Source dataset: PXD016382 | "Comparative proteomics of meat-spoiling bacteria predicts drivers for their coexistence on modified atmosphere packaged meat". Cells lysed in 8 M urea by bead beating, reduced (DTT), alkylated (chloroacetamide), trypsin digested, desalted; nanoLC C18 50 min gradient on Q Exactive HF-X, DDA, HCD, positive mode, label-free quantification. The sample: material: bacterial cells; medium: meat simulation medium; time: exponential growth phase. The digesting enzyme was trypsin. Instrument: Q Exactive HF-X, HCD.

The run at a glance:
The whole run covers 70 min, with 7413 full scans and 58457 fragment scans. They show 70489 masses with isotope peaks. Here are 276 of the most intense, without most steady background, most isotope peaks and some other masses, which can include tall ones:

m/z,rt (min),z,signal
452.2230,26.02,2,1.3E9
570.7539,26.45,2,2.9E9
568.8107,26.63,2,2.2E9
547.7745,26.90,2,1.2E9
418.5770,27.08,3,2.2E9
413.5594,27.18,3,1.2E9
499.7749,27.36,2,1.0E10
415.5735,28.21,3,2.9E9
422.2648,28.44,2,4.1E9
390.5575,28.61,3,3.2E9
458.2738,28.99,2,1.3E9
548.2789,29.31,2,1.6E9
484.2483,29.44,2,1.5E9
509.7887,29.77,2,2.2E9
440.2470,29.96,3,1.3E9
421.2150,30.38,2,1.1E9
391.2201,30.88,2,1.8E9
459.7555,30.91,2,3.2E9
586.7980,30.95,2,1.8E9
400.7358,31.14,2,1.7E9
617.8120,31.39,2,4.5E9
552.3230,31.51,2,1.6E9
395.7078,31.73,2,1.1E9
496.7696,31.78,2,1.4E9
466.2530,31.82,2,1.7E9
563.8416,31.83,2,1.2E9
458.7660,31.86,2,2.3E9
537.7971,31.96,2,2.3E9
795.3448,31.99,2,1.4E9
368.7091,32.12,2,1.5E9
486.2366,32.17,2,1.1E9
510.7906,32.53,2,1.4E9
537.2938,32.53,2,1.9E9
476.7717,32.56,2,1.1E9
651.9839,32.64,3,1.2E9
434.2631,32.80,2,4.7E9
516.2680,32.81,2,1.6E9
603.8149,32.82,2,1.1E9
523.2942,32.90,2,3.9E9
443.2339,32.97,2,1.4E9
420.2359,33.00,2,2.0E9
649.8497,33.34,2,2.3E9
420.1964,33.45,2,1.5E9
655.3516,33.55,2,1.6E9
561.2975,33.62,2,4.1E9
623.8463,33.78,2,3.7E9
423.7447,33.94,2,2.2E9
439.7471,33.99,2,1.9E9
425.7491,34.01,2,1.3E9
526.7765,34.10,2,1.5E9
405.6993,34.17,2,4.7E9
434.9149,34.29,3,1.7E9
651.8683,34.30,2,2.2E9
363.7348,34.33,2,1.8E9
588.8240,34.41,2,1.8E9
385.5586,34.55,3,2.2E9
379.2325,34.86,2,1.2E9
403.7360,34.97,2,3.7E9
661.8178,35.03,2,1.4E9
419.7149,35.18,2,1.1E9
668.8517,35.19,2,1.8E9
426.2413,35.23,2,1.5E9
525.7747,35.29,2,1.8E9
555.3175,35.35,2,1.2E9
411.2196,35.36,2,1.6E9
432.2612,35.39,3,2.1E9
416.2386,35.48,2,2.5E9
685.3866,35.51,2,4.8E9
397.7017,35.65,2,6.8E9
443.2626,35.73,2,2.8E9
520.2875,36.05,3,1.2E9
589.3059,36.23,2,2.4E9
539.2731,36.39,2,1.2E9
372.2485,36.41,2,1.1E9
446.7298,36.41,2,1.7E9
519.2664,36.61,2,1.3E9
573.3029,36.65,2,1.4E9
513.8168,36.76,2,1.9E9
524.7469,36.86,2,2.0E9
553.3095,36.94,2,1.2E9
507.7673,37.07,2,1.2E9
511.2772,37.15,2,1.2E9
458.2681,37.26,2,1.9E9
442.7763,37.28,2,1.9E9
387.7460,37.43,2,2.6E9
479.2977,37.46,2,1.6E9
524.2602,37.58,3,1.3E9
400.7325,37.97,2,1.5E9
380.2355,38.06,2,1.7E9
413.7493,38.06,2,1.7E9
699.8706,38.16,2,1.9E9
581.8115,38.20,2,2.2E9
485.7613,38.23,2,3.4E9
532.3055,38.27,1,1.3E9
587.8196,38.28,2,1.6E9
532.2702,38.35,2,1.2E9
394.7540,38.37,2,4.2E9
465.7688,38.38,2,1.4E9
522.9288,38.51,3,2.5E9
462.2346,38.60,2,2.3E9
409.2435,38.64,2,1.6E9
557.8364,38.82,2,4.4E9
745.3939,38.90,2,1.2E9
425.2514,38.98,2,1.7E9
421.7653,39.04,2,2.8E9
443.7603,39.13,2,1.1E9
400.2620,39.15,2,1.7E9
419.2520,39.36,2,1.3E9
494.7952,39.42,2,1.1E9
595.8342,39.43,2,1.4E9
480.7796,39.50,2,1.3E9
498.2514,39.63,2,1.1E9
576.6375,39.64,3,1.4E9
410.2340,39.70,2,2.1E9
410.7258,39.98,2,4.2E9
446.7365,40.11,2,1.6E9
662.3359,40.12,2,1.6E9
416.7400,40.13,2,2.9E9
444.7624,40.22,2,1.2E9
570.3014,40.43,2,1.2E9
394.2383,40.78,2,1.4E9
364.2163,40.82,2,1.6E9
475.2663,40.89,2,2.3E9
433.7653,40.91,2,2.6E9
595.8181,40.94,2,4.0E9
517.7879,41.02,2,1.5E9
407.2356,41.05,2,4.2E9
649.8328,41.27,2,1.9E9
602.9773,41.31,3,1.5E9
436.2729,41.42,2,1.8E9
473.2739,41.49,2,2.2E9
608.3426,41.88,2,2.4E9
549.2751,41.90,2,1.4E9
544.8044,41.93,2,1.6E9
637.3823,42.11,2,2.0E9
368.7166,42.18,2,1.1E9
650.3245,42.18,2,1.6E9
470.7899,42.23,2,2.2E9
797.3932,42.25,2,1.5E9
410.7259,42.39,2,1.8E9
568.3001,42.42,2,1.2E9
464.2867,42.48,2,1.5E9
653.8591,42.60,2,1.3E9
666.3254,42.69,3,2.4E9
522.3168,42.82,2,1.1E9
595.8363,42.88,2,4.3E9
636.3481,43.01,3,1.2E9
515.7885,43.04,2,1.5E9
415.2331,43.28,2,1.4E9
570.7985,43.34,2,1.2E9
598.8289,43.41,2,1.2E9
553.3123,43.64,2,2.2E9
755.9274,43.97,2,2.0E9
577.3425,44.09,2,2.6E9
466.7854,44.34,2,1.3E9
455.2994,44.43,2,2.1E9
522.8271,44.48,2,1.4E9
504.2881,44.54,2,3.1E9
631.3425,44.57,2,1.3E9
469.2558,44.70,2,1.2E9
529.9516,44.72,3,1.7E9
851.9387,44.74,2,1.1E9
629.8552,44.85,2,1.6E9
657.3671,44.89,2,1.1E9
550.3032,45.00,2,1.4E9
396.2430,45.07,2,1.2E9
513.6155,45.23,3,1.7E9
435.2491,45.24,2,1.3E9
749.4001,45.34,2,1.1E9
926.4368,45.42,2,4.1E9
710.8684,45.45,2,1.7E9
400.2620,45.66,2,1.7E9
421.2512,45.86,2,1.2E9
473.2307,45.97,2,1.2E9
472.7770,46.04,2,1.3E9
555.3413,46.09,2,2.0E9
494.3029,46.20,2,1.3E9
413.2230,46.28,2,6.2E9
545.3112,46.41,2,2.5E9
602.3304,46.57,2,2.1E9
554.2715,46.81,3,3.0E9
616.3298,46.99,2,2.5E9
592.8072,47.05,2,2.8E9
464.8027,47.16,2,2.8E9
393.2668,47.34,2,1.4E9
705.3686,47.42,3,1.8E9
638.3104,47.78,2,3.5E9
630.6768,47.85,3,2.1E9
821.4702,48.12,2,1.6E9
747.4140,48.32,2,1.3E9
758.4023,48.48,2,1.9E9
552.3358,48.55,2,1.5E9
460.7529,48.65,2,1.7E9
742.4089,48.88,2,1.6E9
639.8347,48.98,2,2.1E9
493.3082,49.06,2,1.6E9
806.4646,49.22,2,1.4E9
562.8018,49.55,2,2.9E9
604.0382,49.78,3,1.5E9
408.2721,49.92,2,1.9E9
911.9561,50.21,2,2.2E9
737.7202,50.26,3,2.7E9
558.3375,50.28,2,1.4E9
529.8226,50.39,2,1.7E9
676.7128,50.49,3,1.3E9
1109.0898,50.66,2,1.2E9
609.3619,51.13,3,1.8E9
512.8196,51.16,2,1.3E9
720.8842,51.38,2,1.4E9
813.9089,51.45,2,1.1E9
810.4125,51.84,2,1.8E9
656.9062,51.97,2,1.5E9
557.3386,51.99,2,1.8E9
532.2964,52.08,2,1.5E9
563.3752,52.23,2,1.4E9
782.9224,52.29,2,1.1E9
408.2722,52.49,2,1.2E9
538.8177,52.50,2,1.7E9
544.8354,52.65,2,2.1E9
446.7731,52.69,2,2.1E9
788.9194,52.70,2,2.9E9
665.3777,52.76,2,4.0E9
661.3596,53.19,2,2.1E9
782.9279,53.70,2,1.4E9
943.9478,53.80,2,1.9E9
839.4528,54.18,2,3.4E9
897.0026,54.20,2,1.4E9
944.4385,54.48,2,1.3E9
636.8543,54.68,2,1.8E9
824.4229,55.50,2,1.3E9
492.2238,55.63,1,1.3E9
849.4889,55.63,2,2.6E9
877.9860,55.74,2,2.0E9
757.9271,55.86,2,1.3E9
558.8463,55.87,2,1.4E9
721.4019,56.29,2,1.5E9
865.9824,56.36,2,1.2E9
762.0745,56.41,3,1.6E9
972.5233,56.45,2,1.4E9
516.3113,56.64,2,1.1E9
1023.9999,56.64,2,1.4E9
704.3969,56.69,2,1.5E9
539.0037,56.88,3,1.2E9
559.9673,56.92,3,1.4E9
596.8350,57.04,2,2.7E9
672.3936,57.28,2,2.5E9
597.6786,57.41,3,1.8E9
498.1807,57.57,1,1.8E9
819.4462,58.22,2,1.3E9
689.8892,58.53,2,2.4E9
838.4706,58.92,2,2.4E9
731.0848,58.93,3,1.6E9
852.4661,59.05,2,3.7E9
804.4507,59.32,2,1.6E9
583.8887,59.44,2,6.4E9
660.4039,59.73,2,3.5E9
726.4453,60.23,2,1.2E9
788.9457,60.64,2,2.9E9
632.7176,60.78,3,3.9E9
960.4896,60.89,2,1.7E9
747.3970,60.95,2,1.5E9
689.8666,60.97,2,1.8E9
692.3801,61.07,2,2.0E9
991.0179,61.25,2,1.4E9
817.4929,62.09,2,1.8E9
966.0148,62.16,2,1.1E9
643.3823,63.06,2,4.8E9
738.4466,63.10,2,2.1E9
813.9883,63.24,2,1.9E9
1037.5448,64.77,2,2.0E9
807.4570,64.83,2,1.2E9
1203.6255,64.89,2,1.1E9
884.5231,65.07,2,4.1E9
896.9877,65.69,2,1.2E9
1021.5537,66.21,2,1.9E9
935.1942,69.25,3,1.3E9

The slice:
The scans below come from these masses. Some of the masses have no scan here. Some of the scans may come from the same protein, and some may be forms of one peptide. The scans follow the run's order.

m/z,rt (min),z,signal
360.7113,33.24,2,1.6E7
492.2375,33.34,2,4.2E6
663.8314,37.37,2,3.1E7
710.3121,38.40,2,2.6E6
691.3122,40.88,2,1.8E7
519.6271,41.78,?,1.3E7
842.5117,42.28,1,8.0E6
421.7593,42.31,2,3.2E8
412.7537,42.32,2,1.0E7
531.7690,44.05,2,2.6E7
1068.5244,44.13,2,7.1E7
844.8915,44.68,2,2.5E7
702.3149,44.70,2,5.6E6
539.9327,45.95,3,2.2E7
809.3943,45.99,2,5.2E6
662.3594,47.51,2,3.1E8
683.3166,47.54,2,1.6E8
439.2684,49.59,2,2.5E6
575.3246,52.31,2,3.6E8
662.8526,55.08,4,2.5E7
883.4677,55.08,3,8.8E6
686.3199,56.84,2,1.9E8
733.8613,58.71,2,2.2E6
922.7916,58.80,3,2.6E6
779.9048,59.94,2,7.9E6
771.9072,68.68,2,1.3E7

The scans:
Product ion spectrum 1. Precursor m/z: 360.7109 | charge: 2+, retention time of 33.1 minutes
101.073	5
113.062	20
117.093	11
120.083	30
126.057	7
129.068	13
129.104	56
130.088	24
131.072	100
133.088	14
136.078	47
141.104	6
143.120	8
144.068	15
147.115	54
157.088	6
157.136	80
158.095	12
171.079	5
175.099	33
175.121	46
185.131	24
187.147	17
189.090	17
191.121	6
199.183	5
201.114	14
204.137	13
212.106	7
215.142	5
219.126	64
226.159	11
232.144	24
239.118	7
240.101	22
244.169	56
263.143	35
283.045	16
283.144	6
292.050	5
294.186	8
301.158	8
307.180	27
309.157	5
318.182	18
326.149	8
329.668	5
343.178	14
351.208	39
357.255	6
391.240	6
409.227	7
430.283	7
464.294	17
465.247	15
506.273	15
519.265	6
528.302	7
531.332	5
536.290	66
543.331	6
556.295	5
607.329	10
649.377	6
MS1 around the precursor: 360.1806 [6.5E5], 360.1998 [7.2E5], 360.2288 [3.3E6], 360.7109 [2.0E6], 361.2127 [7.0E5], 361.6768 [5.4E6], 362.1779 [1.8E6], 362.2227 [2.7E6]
Possible sequences:
1. ALAFNGK	0.95
Protein: Dipeptidase PepV (CNY62_01645, A0A1D2LZC5)
Fragment matches:
147.12,y1
204.14,y2
318.18,y3
465.25,y4
536.29,y5
649.38,y6
185.13,b2
129.10,y1-H2O
130.09,y1-NH3
301.16,y3-NH3
519.27,y5-NH3
556.30,b6-H2O
157.14,a2
120.08,F immonium

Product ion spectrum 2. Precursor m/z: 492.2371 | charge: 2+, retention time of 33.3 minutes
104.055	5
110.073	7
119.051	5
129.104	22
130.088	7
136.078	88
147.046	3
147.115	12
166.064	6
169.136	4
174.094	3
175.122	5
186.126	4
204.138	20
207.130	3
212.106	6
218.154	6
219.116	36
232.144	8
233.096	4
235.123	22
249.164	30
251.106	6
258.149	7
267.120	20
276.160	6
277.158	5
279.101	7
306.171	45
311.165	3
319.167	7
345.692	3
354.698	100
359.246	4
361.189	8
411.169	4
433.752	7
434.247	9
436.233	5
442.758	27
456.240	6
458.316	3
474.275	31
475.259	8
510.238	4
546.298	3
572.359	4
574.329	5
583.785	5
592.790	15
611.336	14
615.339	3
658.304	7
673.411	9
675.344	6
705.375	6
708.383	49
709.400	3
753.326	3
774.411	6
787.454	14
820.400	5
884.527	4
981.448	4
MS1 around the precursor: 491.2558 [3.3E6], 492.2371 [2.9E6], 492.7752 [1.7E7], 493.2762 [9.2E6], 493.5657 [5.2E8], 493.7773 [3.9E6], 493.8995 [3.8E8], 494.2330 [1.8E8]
Possible sequences:
1. YN(deam)MVAADAK	0.90
Protein: Dipeptidase PepV (CNY62_01645, A0A1D2LZC5)
Fragment matches:
147.12,y1
218.15,y2
475.26,y5
574.33,y6
705.38,y7
820.40,y8
279.10,b2
129.10,y1-H2O
130.09,y1-NH3
251.11,a2
104.06,M immonium
136.08,Y immonium

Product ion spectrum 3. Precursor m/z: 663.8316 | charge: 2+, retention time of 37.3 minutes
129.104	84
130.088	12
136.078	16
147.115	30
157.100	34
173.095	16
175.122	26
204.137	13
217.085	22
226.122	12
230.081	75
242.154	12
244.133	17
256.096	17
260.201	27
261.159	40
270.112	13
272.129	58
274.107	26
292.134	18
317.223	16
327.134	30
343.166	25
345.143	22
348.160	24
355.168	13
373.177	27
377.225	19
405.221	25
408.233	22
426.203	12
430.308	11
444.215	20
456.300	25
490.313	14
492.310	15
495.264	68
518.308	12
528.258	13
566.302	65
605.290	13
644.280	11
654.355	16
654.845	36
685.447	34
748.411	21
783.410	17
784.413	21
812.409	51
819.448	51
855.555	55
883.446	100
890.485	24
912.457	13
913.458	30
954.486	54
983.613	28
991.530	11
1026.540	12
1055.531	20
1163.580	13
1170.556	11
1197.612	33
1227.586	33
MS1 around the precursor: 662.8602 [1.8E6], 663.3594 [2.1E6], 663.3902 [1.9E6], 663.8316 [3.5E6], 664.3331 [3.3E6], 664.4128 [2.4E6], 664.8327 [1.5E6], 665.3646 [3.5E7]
Possible sequences:
1. VGDTAAM(ox)VASFNK	0.99
Protein: Dipeptidase PepV (CNY62_01645, A0A1D2LZC5)
Fragment matches:
147.12,y1
261.16,y2
408.23,y3
495.26,y4
566.30,y5
812.41,y7
883.45,y8
954.49,y9
1055.53,y10
1170.56,y11
1227.59,y12
157.10,b2
272.13,b3
373.18,b4
444.22,b5
130.09,y1-NH3
748.41,y7-CH4SO
819.45,y8-CH4SO
890.49,y9-CH4SO
991.53,y10-CH4SO
1163.58,y12-CH4SO
605.29,y12-H2O++
355.17,b4-H2O
426.20,b5-H2O
644.28,b7-H2O
129.10,a2
244.13,a3
173.10,int(TA)
217.09,int(DT)
256.10,int(GDT-H2O)
274.11,int(GDT)
345.14,int(GDTA)
405.22,int(VASF)

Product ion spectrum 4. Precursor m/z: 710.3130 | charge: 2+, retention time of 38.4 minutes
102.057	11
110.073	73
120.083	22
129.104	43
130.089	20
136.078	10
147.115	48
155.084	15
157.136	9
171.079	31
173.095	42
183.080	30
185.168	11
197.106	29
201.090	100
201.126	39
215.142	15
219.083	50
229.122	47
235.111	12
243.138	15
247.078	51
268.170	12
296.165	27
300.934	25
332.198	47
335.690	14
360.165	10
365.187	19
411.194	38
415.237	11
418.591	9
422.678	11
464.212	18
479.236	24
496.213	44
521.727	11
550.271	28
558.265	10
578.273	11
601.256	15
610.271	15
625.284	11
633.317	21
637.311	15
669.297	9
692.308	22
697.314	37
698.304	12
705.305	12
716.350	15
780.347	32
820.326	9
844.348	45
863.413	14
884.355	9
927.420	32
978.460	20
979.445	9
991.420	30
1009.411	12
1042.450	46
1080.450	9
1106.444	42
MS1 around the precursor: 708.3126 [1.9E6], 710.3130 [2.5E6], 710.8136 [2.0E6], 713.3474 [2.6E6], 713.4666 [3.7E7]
Possible sequences:
1. EALDFM(diox)MAM(ox)GQK	0.55
2. EALDFMM(diox)AM(ox)GQK	0.35
These differ only in where the modification sits.
Protein: Dipeptidase PepV (CNY62_01645, A0A1D2LZC5)
Fragment matches (top candidate):
147.12,y1
332.20,y3
479.24,y4
550.27,y5
844.35,y7
422.68,y7++
991.42,y8
496.21,y8++
1106.44,y9
610.27,y10++
201.09,b2
129.10,y1-H2O
130.09,y1-NH3
415.24,y4-CH4SO
780.35,y7-CH4SO
927.42,y8-CH4SO
464.21,y8-CH4SO++
1042.45,y9-CH4SO
578.27,y10-CH4SO++
183.08,b2-H2O
296.17,b3-H2O
411.19,b4-H2O
558.27,b5-H2O
102.06,a1
173.10,a2
201.13,int(LD-CO)
219.08,int(AM(ox))
229.12,int(LD)
120.08,F immonium

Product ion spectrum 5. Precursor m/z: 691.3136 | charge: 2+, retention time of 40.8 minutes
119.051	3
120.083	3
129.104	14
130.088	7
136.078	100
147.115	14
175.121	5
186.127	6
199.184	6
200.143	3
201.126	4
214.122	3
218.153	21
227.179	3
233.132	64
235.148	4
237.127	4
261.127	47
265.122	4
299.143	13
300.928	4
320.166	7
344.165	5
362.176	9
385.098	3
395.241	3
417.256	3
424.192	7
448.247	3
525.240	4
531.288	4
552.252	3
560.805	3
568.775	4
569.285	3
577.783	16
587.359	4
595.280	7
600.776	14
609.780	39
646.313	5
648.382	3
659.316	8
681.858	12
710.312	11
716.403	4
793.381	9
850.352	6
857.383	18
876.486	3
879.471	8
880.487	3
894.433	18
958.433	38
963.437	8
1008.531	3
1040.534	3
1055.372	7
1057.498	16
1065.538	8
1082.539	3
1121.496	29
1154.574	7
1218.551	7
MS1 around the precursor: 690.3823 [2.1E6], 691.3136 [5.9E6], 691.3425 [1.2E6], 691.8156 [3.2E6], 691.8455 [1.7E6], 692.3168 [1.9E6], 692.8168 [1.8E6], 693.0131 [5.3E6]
Possible sequences:
1. YPYTFDM(ox)TEAK	0.99
Protein: Dipeptidase PepV (CNY62_01645, A0A1D2LZC5)
Fragment matches:
147.12,y1
218.15,y2
448.25,y4
595.28,y5
710.31,y6
857.38,y7
958.43,y8
1121.50,y9
1218.55,y10
609.78,y10++
261.13,b2
424.19,b3
525.24,b4
129.10,y1-H2O
130.09,y1-NH3
200.14,y2-H2O
201.13,y2-NH3
531.29,y5-CH4SO
646.31,y6-CH4SO
793.38,y7-CH4SO
894.43,y8-CH4SO
1057.50,y9-CH4SO
552.25,y9-H2O++
577.78,y10-CH4SO++
600.78,y10-H2O++
233.13,a2
659.32,prec-CH4SO++
237.13,int(YT-CO)
265.12,int(YT)
344.17,int(PYT-H2O)
362.18,int(PYT)
120.08,F immonium
136.08,Y immonium

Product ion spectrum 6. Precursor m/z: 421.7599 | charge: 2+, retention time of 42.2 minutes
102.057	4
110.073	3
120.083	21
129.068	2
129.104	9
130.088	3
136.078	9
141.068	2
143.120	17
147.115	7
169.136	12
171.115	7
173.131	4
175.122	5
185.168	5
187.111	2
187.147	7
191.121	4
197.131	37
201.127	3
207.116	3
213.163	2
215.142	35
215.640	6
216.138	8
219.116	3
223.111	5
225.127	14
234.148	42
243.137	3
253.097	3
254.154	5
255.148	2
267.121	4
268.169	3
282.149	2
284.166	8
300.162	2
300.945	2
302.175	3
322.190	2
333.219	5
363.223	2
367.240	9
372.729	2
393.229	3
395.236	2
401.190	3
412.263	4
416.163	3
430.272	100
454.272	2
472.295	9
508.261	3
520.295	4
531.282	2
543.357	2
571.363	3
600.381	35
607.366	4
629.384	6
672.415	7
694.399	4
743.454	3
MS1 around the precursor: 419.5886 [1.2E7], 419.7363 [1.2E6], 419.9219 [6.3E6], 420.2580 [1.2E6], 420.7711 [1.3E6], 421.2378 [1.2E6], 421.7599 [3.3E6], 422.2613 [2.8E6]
Possible sequences:
1. ELGLPVSK	0.99
Protein: Dipeptidase PepV (CNY62_01645, A0A1D2LZC5)
Fragment matches:
147.12,y1
234.15,y2
333.22,y3
430.27,y4
215.64,y4++
543.36,y5
600.38,y6
243.14,b2
300.16,b3
129.10,y1-H2O
130.09,y1-NH3
216.14,y2-H2O
412.26,y4-H2O
225.13,b2-H2O
282.15,b3-H2O
395.24,b4-H2O
102.06,a1
215.14,a2
143.12,int(LG-CO)
169.14,int(PV-CO)
171.12,int(LG)
187.11,int(VS)
197.13,int(PV)
268.17,int(GLP)
284.17,int(PVS)
367.24,int(GLPV)

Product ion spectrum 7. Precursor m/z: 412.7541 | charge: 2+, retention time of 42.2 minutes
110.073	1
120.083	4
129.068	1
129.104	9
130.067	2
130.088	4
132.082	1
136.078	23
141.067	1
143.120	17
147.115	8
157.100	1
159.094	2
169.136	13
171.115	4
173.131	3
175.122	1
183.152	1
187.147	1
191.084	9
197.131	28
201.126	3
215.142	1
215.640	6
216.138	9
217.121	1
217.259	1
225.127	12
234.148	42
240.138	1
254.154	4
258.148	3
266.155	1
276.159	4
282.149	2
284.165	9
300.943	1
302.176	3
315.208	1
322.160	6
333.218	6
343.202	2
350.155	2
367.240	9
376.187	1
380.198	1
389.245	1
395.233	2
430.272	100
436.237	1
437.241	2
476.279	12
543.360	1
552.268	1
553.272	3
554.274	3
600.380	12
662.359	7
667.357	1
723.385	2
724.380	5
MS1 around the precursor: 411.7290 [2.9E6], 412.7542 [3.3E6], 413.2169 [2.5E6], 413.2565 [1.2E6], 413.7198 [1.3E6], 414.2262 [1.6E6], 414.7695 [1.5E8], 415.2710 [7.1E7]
Compared with scan 6, this peptide measures about 18.01 Da lighter. Shared peaks include that scan's y1, y2, y3, y4, y4++, y5 and y6. Moved by the same mass: that scan's b2 to 225.13, b3 to 282.15.
Possible sequences:
1. (pyro)-ELGLPVSK	0.75
2. none of these	0.25
Protein: Dipeptidase PepV (CNY62_01645, A0A1D2LZC5), if the peptide is right
Fragment matches:
147.12,y1
234.15,y2
333.22,y3
430.27,y4
215.64,y4++
543.36,y5
600.38,y6
225.13,b2
282.15,b3
395.23,b4
129.10,y1-H2O
130.09,y1-NH3
216.14,y2-H2O
217.12,y2-NH3
315.21,y3-H2O
197.13,a2
254.15,a3
367.24,a4
143.12,int(LG-CO)
171.12,int(LG)
266.16,int(PVS-H2O)
284.17,int(PVS)

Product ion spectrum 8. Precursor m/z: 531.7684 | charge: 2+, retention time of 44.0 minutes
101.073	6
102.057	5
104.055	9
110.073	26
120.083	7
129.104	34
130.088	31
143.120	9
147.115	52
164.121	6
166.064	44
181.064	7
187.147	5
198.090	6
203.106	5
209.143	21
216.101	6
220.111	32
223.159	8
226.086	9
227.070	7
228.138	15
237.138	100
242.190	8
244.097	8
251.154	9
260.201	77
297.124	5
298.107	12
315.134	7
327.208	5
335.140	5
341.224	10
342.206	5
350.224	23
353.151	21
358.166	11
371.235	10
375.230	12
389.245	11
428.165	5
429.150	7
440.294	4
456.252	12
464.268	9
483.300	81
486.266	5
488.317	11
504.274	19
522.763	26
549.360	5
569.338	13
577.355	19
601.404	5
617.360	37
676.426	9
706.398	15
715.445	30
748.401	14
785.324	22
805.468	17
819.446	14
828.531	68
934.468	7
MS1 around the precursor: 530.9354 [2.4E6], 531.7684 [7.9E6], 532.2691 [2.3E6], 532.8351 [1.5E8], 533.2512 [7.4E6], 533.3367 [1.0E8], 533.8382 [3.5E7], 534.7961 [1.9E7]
Possible sequences:
1. QDAMLEDLK	0.99
Protein: Dipeptidase PepV (CNY62_01645, A0A1D2LZC5)
Fragment matches:
147.12,y1
260.20,y2
375.23,y3
504.27,y4
617.36,y5
748.40,y6
819.45,y7
934.47,y8
244.10,b2
315.13,b3
129.10,y1-H2O
130.09,y1-NH3
242.19,y2-H2O
486.27,y4-H2O
226.09,b2-H2O
227.07,b2-NH3
297.12,b3-H2O
298.11,b3-NH3
428.17,b4-H2O
429.15,b4-NH3
785.32,b7-H2O
101.07,a1
216.10,a2
522.76,prec-H2O++
358.17,int(LED)
102.06,E immonium
104.06,M immonium

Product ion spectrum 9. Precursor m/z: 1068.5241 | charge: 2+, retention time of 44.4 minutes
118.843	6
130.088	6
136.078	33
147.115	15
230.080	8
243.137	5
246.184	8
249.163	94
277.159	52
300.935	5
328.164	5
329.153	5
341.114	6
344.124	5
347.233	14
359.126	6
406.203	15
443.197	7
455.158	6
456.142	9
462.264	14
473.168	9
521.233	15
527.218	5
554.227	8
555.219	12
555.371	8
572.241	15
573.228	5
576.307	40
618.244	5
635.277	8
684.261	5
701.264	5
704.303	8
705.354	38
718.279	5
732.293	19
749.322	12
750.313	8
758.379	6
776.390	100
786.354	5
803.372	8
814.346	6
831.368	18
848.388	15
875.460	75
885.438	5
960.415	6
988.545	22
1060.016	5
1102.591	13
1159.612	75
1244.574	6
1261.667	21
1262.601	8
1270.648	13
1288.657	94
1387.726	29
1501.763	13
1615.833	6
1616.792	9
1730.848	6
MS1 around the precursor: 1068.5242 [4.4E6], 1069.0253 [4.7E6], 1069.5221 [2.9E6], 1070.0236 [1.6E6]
Possible sequences:
1. YIEDNNVEGNIVAENDTVK	0.99
Protein: Dipeptidase PepV (CNY62_01645, A0A1D2LZC5)
Fragment matches:
147.12,y1
246.18,y2
347.23,y3
462.26,y4
576.31,y5
705.35,y6
776.39,y7
875.46,y8
988.55,y9
1102.59,y10
1159.61,y11
1288.66,y12
1387.73,y13
1501.76,y14
1730.85,y16
277.16,b2
406.20,b3
521.23,b4
635.28,b5
749.32,b6
848.39,b7
130.09,y1-NH3
758.38,y7-H2O
1270.65,y12-H2O
618.24,b5-NH3
732.29,b6-NH3
831.37,b7-NH3
960.42,b8-NH3
249.16,a2
1060.02,prec-NH3++
230.08,int(DN)
243.14,int(IE)
328.16,int(NNV)
341.11,int(EDN-H2O)
344.12,int(DNN)
359.13,int(EDN)
443.20,int(DNNV)
473.17,int(EDNN)
136.08,Y immonium

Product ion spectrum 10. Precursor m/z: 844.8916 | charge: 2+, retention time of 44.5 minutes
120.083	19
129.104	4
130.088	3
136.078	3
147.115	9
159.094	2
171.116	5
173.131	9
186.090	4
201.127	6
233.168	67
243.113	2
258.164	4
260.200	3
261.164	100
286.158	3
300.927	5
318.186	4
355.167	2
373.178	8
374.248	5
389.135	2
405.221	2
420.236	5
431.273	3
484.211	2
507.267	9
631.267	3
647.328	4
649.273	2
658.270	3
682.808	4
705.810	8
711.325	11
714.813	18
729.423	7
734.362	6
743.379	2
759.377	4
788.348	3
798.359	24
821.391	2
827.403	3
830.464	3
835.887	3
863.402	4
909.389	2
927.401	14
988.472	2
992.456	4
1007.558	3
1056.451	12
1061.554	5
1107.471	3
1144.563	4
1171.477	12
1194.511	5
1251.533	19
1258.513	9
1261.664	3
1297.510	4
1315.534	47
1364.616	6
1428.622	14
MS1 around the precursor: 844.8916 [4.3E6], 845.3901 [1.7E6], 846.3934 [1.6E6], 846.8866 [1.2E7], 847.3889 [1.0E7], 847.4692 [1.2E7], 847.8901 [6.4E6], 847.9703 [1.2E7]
Possible sequences:
1. LFIGSDEESGM(ox)SC(cam)LK	0.99
Protein: Dipeptidase PepV (CNY62_01645, A0A1D2LZC5)
Fragment matches:
147.12,y1
260.20,y2
420.24,y3
507.27,y4
711.33,y6
798.36,y7
927.40,y8
1056.45,y9
1171.48,y10
1258.51,y11
1315.53,y12
658.27,y12++
1428.62,y13
714.81,y13++
788.35,y14++
261.16,b2
374.25,b3
431.27,b4
129.10,y1-H2O
130.09,y1-NH3
647.33,y6-CH4SO
734.36,y7-CH4SO
863.40,y8-CH4SO
909.39,y8-H2O
992.46,y9-CH4SO
1107.47,y10-CH4SO
1194.51,y11-CH4SO
1364.62,y13-CH4SO
705.81,y13-H2O++
1251.53,b12-H2O
233.17,a2
835.89,prec-H2O++
171.12,int(IG)
318.19,int(FIG)
373.18,int(IGSD)
389.14,int(GSDE)
405.22,int(FIGS)
120.08,F immonium

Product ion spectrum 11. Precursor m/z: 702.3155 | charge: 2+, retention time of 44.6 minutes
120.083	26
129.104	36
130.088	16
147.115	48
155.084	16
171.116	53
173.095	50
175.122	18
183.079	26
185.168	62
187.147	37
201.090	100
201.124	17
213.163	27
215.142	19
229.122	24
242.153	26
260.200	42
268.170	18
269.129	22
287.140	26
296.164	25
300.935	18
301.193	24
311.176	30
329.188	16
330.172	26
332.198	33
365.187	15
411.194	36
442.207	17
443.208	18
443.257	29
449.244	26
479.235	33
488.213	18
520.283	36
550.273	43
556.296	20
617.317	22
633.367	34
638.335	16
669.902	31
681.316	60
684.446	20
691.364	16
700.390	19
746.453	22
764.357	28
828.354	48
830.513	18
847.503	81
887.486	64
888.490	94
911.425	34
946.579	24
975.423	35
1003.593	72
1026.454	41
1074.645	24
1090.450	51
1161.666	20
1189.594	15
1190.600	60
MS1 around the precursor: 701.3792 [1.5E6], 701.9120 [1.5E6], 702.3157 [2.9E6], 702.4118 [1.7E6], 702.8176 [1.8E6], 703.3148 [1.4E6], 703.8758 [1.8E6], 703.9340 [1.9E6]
Possible sequences:
1. EALDFM(ox)MAM(ox)GQK	0.98
Protein: Dipeptidase PepV (CNY62_01645, A0A1D2LZC5)
Fragment matches:
147.12,y1
332.20,y3
479.24,y4
550.27,y5
681.32,y6
828.35,y7
975.42,y8
488.21,y8++
1090.45,y9
201.09,b2
129.10,y1-H2O
130.09,y1-NH3
617.32,y6-CH4SO
764.36,y7-CH4SO
911.43,y8-CH4SO
1026.45,y9-CH4SO
183.08,b2-H2O
296.16,b3-H2O
411.19,b4-H2O
173.10,a2
120.08,F immonium
Probably mixed in: IGASAGVTIIAGGTSK (2+), giving b2 171.12, b3 242.15, b4 329.19, y5 449.24, y6 520.28, y7 633.37, y8 746.45, y9 847.50, y11 1003.59, y13 1161.67

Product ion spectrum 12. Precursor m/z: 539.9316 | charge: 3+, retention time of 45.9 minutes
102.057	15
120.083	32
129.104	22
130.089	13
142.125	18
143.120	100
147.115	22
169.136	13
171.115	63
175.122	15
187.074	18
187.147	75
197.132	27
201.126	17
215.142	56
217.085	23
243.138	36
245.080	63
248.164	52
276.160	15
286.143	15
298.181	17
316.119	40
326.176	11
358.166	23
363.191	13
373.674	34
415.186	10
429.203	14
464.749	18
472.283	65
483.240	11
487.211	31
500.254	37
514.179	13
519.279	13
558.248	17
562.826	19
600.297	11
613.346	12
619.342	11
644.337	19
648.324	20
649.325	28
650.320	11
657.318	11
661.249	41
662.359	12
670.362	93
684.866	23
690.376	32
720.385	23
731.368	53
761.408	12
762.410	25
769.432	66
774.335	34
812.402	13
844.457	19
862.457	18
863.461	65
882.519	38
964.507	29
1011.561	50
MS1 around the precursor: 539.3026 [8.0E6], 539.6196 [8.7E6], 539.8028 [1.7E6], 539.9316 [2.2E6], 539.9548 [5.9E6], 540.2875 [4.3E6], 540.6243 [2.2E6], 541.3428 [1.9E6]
Possible sequences:
1. DTC(cam)HFILSGDPVEK	0.99
Protein: DUF2507 domain-containing protein (BTBSAS_100017, A0A1D2LT86)
Fragment matches:
147.12,y1
276.16,y2
472.28,y4
644.34,y6
731.37,y7
844.46,y8
217.09,b2
514.18,b4
661.25,b5
774.34,b6
129.10,y1-H2O
130.09,y1-NH3
102.06,E immonium
120.08,F immonium

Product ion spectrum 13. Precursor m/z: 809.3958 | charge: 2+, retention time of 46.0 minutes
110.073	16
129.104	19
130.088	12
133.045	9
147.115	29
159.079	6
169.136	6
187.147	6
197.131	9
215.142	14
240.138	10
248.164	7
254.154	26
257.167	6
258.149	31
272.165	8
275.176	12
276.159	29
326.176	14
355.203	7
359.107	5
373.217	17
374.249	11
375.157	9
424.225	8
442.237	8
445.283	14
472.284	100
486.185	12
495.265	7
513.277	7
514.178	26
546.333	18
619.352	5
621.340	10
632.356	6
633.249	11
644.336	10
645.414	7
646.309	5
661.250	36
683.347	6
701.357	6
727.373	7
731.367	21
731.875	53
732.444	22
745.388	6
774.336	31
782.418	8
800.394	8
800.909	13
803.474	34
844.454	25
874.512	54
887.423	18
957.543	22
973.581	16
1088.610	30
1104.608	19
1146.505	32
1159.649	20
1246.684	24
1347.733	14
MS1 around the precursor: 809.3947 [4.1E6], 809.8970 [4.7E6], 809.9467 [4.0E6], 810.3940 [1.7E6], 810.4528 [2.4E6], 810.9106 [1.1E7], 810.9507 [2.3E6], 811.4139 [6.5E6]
The same neutral mass as scan 12, at another charge and at about the same time. The peaks in common include scan 12's b5, b6, y1, y2, y4, y6, y7 and y8.
Possible sequences:
1. DTC(cam)HFILSGDPVEK	0.99
Protein: DUF2507 domain-containing protein (BTBSAS_100017, A0A1D2LT86)
Fragment matches:
147.12,y1
276.16,y2
472.28,y4
644.34,y6
731.37,y7
844.45,y8
957.54,y9
1104.61,y10
621.34,y11++
701.36,y12++
514.18,b4
661.25,b5
774.34,b6
887.42,b7
1146.51,b10
129.10,y1-H2O
130.09,y1-NH3
258.15,y2-H2O
359.11,b3-H2O
486.19,a4
800.39,prec-H2O++
169.14,int(PV-CO)
197.13,int(PV)
326.18,int(PVE)
110.07,H immonium
133.05,C(cam) immonium
Probably mixed in: GTITSADVAASVTAVQK (2+), giving b2 159.08, b3 272.17, y2 275.18, y3 374.25, y4 445.28, y5 546.33, b8 745.39, y8 803.47, y9 874.51, y10 973.58, y11 1088.61, y12 1159.65, y13 1246.68, y14 1347.73

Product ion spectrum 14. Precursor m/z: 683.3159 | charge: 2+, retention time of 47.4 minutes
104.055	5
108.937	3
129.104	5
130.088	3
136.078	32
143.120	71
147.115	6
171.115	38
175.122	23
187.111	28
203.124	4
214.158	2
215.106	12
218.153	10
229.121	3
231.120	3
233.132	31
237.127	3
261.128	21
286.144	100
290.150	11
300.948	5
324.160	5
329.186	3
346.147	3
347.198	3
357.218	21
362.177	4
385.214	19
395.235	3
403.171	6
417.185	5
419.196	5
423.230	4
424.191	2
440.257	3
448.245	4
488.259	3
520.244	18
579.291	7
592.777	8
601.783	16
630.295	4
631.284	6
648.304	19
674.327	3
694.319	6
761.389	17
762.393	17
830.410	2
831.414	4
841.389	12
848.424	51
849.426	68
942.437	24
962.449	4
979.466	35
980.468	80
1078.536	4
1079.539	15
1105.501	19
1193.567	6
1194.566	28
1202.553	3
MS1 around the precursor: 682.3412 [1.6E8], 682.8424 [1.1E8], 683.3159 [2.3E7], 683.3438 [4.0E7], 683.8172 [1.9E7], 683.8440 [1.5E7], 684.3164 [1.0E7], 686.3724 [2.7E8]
Compared with scan 5, this peptide measures about 16.00 Da lighter. Shared peaks include scan 5's b2, b3, y1, y2 and y4. Moved by the same mass: that scan's y5 to 579.29, y6 to 694.32, y7 to 841.39, y8 to 942.44, y9 to 1105.50.
Possible sequences:
1. YPYTFDMTEAK	0.99
Protein: Dipeptidase PepV (CNY62_01645, A0A1D2LZC5)
Fragment matches:
147.12,y1
218.15,y2
347.20,y3
448.25,y4
579.29,y5
290.15,y5++
694.32,y6
841.39,y7
942.44,y8
1105.50,y9
1202.55,y10
601.78,y10++
261.13,b2
424.19,b3
129.10,y1-H2O
130.09,y1-NH3
329.19,y3-H2O
592.78,y10-H2O++
233.13,a2
362.18,int(PYT)
104.06,M immonium
136.08,Y immonium
Probably mixed in: GIDVMSLQTEDR (2+), giving b2 171.12, y1 175.12, b3 286.14, b4 385.21, y3 419.20, y4 520.24, y5 648.30, y6 761.39, y7 848.42, y8 979.47, y9 1078.54, y10 1193.57

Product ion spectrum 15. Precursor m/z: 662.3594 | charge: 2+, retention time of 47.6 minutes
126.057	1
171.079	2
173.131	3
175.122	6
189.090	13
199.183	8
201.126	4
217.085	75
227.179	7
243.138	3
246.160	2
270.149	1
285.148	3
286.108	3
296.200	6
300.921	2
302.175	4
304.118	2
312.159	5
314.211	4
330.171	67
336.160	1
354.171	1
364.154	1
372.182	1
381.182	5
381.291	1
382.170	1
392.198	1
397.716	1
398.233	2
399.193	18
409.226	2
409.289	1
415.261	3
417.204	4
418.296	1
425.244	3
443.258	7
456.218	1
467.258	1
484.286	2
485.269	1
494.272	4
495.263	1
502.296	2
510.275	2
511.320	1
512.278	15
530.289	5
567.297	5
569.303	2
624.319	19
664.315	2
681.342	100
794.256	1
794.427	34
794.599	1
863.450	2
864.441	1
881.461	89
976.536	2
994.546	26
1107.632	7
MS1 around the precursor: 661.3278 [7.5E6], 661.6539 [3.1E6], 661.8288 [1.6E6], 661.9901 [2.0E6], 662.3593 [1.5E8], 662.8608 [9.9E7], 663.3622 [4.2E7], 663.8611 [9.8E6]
Possible sequences:
1. SELLSIGGGTYAR	0.99
Protein: Dipeptidase PepV (CNY62_01645, A0A1D2LZC5)
Fragment matches:
175.12,y1
246.16,y2
409.23,y3
510.28,y4
567.30,y5
624.32,y6
681.34,y7
794.43,y8
397.72,y8++
881.46,y9
994.55,y10
1107.63,y11
217.09,b2
330.17,b3
443.26,b4
530.29,b5
392.20,y3-NH3
664.32,y7-NH3
863.45,y9-H2O
864.44,y9-NH3
976.54,y10-H2O
312.16,b3-H2O
425.24,b4-H2O
512.28,b5-H2O
189.09,a2
302.18,a3
415.26,a4
502.30,a5
173.13,int(LS-CO)
199.18,int(LL-CO)
201.13,int(LS)
227.18,int(LL)
243.14,int(EL)
296.20,int(LLS-H2O)
314.21,int(LLS)
336.16,int(TYA)

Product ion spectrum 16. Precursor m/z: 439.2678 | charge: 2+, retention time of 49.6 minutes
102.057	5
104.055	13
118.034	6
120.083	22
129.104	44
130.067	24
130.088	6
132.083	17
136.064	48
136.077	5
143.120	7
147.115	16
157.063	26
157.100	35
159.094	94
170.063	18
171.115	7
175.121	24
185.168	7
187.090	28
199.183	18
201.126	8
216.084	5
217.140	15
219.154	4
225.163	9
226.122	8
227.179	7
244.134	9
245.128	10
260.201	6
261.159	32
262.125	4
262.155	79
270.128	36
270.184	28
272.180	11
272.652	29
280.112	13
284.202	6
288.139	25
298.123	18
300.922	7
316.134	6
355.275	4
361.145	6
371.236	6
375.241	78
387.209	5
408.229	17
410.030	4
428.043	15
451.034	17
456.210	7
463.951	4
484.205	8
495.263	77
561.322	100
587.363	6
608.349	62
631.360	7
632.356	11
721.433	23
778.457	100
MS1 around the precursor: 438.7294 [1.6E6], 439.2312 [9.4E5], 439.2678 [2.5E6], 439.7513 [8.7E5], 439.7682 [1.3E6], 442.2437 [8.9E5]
Possible sequences:
1. VGLLSFNK	0.99
Protein: Dipeptidase PepV (CNY62_01645, A0A1D2LZC5)
Fragment matches:
147.12,y1
261.16,y2
408.23,y3
495.26,y4
608.35,y5
721.43,y6
778.46,y7
157.10,b2
270.18,b3
130.09,y1-NH3
244.13,y2-NH3
129.10,a2
284.20,int(GLL)
371.24,int(GLLS)
120.08,F immonium

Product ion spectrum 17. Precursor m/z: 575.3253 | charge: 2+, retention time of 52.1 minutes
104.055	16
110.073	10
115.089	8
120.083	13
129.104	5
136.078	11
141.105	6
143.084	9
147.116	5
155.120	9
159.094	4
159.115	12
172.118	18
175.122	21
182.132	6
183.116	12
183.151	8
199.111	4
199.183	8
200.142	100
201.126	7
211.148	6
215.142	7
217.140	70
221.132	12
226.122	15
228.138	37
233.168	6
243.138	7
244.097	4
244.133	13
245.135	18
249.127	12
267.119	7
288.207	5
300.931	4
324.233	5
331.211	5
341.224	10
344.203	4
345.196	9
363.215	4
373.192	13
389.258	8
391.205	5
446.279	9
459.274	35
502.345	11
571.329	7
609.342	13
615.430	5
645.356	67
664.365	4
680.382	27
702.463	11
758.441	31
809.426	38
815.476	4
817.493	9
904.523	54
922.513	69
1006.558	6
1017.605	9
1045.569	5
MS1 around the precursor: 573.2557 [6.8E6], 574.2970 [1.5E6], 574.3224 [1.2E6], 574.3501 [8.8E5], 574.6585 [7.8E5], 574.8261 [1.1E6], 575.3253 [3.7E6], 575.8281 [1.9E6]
Possible sequences:
1. NILEAYGLTR	0.99
Protein: Endoribonuclease YbeY (rnrY, A0A1D2KAJ2)
Fragment matches:
175.12,y1
389.26,y3
446.28,y4
609.34,y5
680.38,y6
809.43,y7
922.51,y8
228.14,b2
341.22,b3
200.14,a2
136.08,Y immonium
Probably mixed in: AATFIWGAGVR (2+), giving b2 143.08, b3 244.13, y3 331.21, b4 391.21, y5 459.27, y6 645.36, y7 758.44, y9 1006.56

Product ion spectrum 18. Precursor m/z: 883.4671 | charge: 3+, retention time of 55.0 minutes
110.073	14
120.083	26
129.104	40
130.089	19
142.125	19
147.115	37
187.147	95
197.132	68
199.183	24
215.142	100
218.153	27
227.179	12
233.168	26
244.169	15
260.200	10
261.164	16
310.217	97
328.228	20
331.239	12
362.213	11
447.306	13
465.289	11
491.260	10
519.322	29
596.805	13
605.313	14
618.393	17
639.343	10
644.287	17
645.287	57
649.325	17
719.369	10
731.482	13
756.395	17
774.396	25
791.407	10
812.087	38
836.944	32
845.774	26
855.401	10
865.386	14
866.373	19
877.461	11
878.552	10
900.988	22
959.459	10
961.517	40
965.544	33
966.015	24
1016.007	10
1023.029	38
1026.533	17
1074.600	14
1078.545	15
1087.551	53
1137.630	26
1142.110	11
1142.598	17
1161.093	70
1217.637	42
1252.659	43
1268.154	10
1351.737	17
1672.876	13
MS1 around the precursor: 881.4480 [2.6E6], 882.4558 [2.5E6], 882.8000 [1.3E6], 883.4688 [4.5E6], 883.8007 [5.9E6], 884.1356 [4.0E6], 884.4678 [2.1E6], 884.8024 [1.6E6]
Possible sequences:
1. ITLFEDEKPSHVDGDSFLVSTLAK	0.99
Protein: Dipeptidase PepV (CNY62_01645, A0A1D2LZC5)
Fragment matches:
147.12,y1
218.15,y2
331.24,y3
519.32,y5
618.39,y6
731.48,y7
878.55,y8
1137.63,y11
1252.66,y12
1351.74,y13
1672.88,y16
836.94,y16++
900.99,y17++
1023.03,y19++
1087.55,y20++
1161.09,y21++
774.40,y21+++
1217.64,y22++
812.09,y22+++
1268.15,y23++
845.77,y23+++
215.14,b2
328.23,b3
719.37,b6
959.46,b17++
1016.01,b18++
129.10,y1-H2O
130.09,y1-NH3
1078.55,y20-H2O++
197.13,b2-H2O
310.22,b3-H2O
1142.60,b10-H2O
187.15,a2
877.46,prec-H2O+++
233.17,int(LF-CO)
261.16,int(LF)
362.21,int(TLF)
491.26,int(TLFE)
110.07,H immonium
120.08,F immonium

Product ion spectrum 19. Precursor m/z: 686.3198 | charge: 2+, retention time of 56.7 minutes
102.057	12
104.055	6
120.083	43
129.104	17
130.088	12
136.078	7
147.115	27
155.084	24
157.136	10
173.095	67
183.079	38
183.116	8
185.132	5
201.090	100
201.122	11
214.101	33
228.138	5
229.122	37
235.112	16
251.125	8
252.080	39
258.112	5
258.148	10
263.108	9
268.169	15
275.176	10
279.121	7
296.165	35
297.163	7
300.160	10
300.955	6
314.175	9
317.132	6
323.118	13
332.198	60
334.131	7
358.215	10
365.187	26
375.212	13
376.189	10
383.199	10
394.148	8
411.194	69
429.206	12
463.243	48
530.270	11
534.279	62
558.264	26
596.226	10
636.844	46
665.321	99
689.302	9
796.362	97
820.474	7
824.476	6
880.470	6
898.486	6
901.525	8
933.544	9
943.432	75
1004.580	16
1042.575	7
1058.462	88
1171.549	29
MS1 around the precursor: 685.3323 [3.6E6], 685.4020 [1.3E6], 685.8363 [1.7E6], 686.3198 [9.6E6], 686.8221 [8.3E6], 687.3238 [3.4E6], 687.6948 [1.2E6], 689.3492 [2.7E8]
Against scan 11, this peptide measures about 31.99 Da lighter. Shared peaks include scan 11's b2, y1 and y3. Shifted by that mass: scan 11's y7 to 796.36, y8 to 943.43, y9 to 1058.46.
Possible sequences:
1. EALDFMMAMGQK	0.99
Protein: Dipeptidase PepV (CNY62_01645, A0A1D2LZC5)
Fragment matches:
147.12,y1
275.18,y2
332.20,y3
463.24,y4
534.28,y5
665.32,y6
796.36,y7
943.43,y8
1058.46,y9
1171.55,y10
201.09,b2
314.18,b3
429.21,b4
129.10,y1-H2O
130.09,y1-NH3
258.15,y2-NH3
183.08,b2-H2O
296.17,b3-H2O
411.19,b4-H2O
558.26,b5-H2O
689.30,b6-H2O
102.06,a1
173.10,a2
157.14,int(AL-CO)
185.13,int(AL)
229.12,int(LD)
235.11,int(DF-CO)
251.13,int(FM-CO)
263.11,int(DF)
279.12,int(FM)
300.16,int(ALD)
317.13,int(MGQ)
334.13,int(MMA)
394.15,int(DFM)
104.06,M immonium
120.08,F immonium

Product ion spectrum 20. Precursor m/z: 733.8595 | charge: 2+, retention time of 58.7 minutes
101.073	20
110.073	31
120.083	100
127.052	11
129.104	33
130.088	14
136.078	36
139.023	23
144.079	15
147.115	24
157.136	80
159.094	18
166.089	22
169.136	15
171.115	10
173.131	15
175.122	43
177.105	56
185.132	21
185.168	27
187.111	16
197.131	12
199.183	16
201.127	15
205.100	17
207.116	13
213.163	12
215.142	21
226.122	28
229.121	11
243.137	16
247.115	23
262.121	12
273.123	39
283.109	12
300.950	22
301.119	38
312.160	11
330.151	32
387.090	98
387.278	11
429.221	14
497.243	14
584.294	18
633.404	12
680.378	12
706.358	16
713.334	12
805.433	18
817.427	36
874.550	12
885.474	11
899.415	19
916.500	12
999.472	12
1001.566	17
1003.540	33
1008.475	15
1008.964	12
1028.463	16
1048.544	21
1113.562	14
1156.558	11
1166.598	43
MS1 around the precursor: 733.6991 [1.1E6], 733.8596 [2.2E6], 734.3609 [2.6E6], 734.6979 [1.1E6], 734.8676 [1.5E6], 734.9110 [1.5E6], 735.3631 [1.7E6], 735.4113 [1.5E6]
Possible sequences:
1. (cam)-NEYSVWEDLVR	0.60
2. none of these	0.40
Protein: Dipeptidase PepV (CNY62_01645, A0A1D2LZC5), if the peptide is right
Fragment matches:
175.12,y1
387.28,y3
817.43,y6
916.50,y7
1003.54,y8
1166.60,y9
301.12,b2
283.11,b2-H2O
144.08,a1
273.12,a2
136.08,Y immonium
159.09,W immonium

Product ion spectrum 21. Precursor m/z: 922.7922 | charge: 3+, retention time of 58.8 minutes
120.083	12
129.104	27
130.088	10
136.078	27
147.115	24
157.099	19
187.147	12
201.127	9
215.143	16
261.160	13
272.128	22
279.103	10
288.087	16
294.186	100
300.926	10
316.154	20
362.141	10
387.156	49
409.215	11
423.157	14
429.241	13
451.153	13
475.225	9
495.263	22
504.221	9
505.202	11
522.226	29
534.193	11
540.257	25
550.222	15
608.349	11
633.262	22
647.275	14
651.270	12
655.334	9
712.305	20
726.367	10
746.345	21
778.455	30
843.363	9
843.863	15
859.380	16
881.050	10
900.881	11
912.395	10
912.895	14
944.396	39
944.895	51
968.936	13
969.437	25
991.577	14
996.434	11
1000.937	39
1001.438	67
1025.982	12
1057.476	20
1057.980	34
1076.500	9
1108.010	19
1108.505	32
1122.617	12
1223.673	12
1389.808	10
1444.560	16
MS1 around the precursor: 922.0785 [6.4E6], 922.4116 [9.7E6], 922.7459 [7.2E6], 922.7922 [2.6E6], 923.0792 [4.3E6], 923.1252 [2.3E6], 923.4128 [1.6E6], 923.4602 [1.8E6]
Possible sequences:
1. AEHFGIAAEDESGDLTMNVGLLSFNK via the M+1 peak	0.90
Protein: Dipeptidase PepV (CNY62_01645, A0A1D2LZC5)
Fragment matches:
147.12,y1
261.16,y2
495.26,y4
608.35,y5
778.46,y7
991.58,y9
1122.62,y10
1223.67,y11
655.33,b6
726.37,b7
129.10,y1-H2O
130.09,y1-NH3
120.08,F immonium

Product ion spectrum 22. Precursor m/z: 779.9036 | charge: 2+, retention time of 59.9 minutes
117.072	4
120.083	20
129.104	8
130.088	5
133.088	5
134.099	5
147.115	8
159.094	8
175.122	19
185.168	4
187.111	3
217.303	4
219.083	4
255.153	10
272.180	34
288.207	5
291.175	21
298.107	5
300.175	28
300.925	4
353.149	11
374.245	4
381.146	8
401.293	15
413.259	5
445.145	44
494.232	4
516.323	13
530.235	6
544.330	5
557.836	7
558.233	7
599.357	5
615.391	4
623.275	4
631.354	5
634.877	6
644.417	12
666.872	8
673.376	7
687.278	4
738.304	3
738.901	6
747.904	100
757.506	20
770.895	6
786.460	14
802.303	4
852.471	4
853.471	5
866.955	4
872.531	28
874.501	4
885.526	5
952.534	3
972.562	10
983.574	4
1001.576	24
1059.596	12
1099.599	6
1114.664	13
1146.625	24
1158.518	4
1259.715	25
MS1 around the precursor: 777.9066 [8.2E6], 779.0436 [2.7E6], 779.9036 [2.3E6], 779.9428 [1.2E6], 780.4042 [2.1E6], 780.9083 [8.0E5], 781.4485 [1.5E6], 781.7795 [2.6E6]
Possible sequences:
1. (pyro)-QDAM(ox)LEDLKDLLR	0.99
Protein: Dipeptidase PepV (CNY62_01645, A0A1D2LZC5)
Fragment matches:
175.12,y1
288.21,y2
401.29,y3
516.32,y4
644.42,y5
757.51,y6
872.53,y7
1001.58,y8
1114.66,y9
557.84,y9++
631.35,y10++
666.87,y11++
298.11,b3
445.15,b4
558.23,b5
687.28,b6
802.30,b7
1158.52,b10
983.57,y8-H2O
599.36,y10-CH4SO++
634.88,y11-CH4SO++
381.15,b4-CH4SO
494.23,b5-CH4SO
623.28,b6-CH4SO
738.30,b7-CH4SO
530.24,a5
747.90,prec-CH4SO++
770.90,prec-H2O++
Probably mixed in: WLLSSSVIEQLQR (2+), giving b2 300.18, b3 413.26, y4 544.33, y5 673.38, y6 786.46, y7 885.53, y8 972.56, y9 1059.60, y10 1146.63, y11 1259.72

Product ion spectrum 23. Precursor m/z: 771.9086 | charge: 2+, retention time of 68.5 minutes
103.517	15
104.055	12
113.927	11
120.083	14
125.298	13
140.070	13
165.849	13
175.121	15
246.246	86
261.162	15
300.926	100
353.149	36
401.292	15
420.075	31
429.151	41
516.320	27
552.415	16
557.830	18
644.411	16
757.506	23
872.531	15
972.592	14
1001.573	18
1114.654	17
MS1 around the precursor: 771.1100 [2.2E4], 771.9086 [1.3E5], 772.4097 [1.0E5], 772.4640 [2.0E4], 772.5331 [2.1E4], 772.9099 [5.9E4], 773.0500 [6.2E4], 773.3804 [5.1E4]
Compared with scan 22, the neutral mass is about 15.99 Da lighter. Recurring here: scan 22's y3, y4, y5, y6, y7, y8, y9 and y9++. Moved by the same mass: scan 22's b4 to 429.15.
Possible sequences:
1. (pyro)-QDAMLEDLKDLLR	0.99
Protein: Dipeptidase PepV (CNY62_01645, A0A1D2LZC5)
Fragment matches:
175.12,y1
401.29,y3
516.32,y4
644.41,y5
757.51,y6
872.53,y7
1001.57,y8
1114.65,y9
557.83,y9++
429.15,b4
104.06,M immonium

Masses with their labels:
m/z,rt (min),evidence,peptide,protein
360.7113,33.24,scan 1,ALAFNGK,Dipeptidase PepV (A0A1D2LZC5)
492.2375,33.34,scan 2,YN(deam)MVAADAK,Dipeptidase PepV (A0A1D2LZC5)
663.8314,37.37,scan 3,VGDTAAM(ox)VASFNK,Dipeptidase PepV (A0A1D2LZC5)
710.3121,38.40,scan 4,EALDFM(diox)MAM(ox)GQK (site uncertain),Dipeptidase PepV (A0A1D2LZC5)
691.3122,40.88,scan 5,YPYTFDM(ox)TEAK,Dipeptidase PepV (A0A1D2LZC5)
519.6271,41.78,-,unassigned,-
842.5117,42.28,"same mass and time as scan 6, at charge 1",ELGLPVSK,Dipeptidase PepV (A0A1D2LZC5)
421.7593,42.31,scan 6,ELGLPVSK,Dipeptidase PepV (A0A1D2LZC5)
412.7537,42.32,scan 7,(pyro)-ELGLPVSK (uncertain),"Dipeptidase PepV (A0A1D2LZC5), if the peptide is right"
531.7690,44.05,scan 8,QDAMLEDLK,Dipeptidase PepV (A0A1D2LZC5)
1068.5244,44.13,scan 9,YIEDNNVEGNIVAENDTVK,Dipeptidase PepV (A0A1D2LZC5)
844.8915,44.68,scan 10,LFIGSDEESGM(ox)SC(cam)LK,Dipeptidase PepV (A0A1D2LZC5)
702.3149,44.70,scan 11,EALDFM(ox)MAM(ox)GQK,Dipeptidase PepV (A0A1D2LZC5)
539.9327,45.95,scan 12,DTC(cam)HFILSGDPVEK,DUF2507 domain-containing protein (A0A1D2LT86)
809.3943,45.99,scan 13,DTC(cam)HFILSGDPVEK,DUF2507 domain-containing protein (A0A1D2LT86)
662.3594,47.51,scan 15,SELLSIGGGTYAR,Dipeptidase PepV (A0A1D2LZC5)
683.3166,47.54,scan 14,YPYTFDMTEAK,Dipeptidase PepV (A0A1D2LZC5)
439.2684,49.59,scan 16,VGLLSFNK,Dipeptidase PepV (A0A1D2LZC5)
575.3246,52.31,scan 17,NILEAYGLTR,rnrY
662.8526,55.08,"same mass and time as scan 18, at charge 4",ITLFEDEKPSHVDGDSFLVSTLAK,Dipeptidase PepV (A0A1D2LZC5)
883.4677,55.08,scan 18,ITLFEDEKPSHVDGDSFLVSTLAK,Dipeptidase PepV (A0A1D2LZC5)
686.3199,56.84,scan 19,EALDFMMAMGQK,Dipeptidase PepV (A0A1D2LZC5)
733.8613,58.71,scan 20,(cam)-NEYSVWEDLVR (uncertain),"Dipeptidase PepV (A0A1D2LZC5), if the peptide is right"
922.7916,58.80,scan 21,AEHFGIAAEDESGDLTMNVGLLSFNK via the M+1 peak,Dipeptidase PepV (A0A1D2LZC5)
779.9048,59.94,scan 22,(pyro)-QDAM(ox)LEDLKDLLR,Dipeptidase PepV (A0A1D2LZC5)
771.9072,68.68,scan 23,(pyro)-QDAMLEDLKDLLR,Dipeptidase PepV (A0A1D2LZC5)

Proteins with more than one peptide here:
- Scans 1, 2, 3, 4, 5, 6, 8, 9, 10, 11, 14, 15, 16, 18, 19, 21, 22 and 23: 14 peptides of Dipeptidase PepV (CNY62_01645, A0A1D2LZC5). These scans cover residues 14-26, 48-59, 136-143, 147-161, 218-226, 232-263, 316-341, 352-362, 369-399 and 409-421 of its 468 residues. Scans 7 and 20 may belong here too.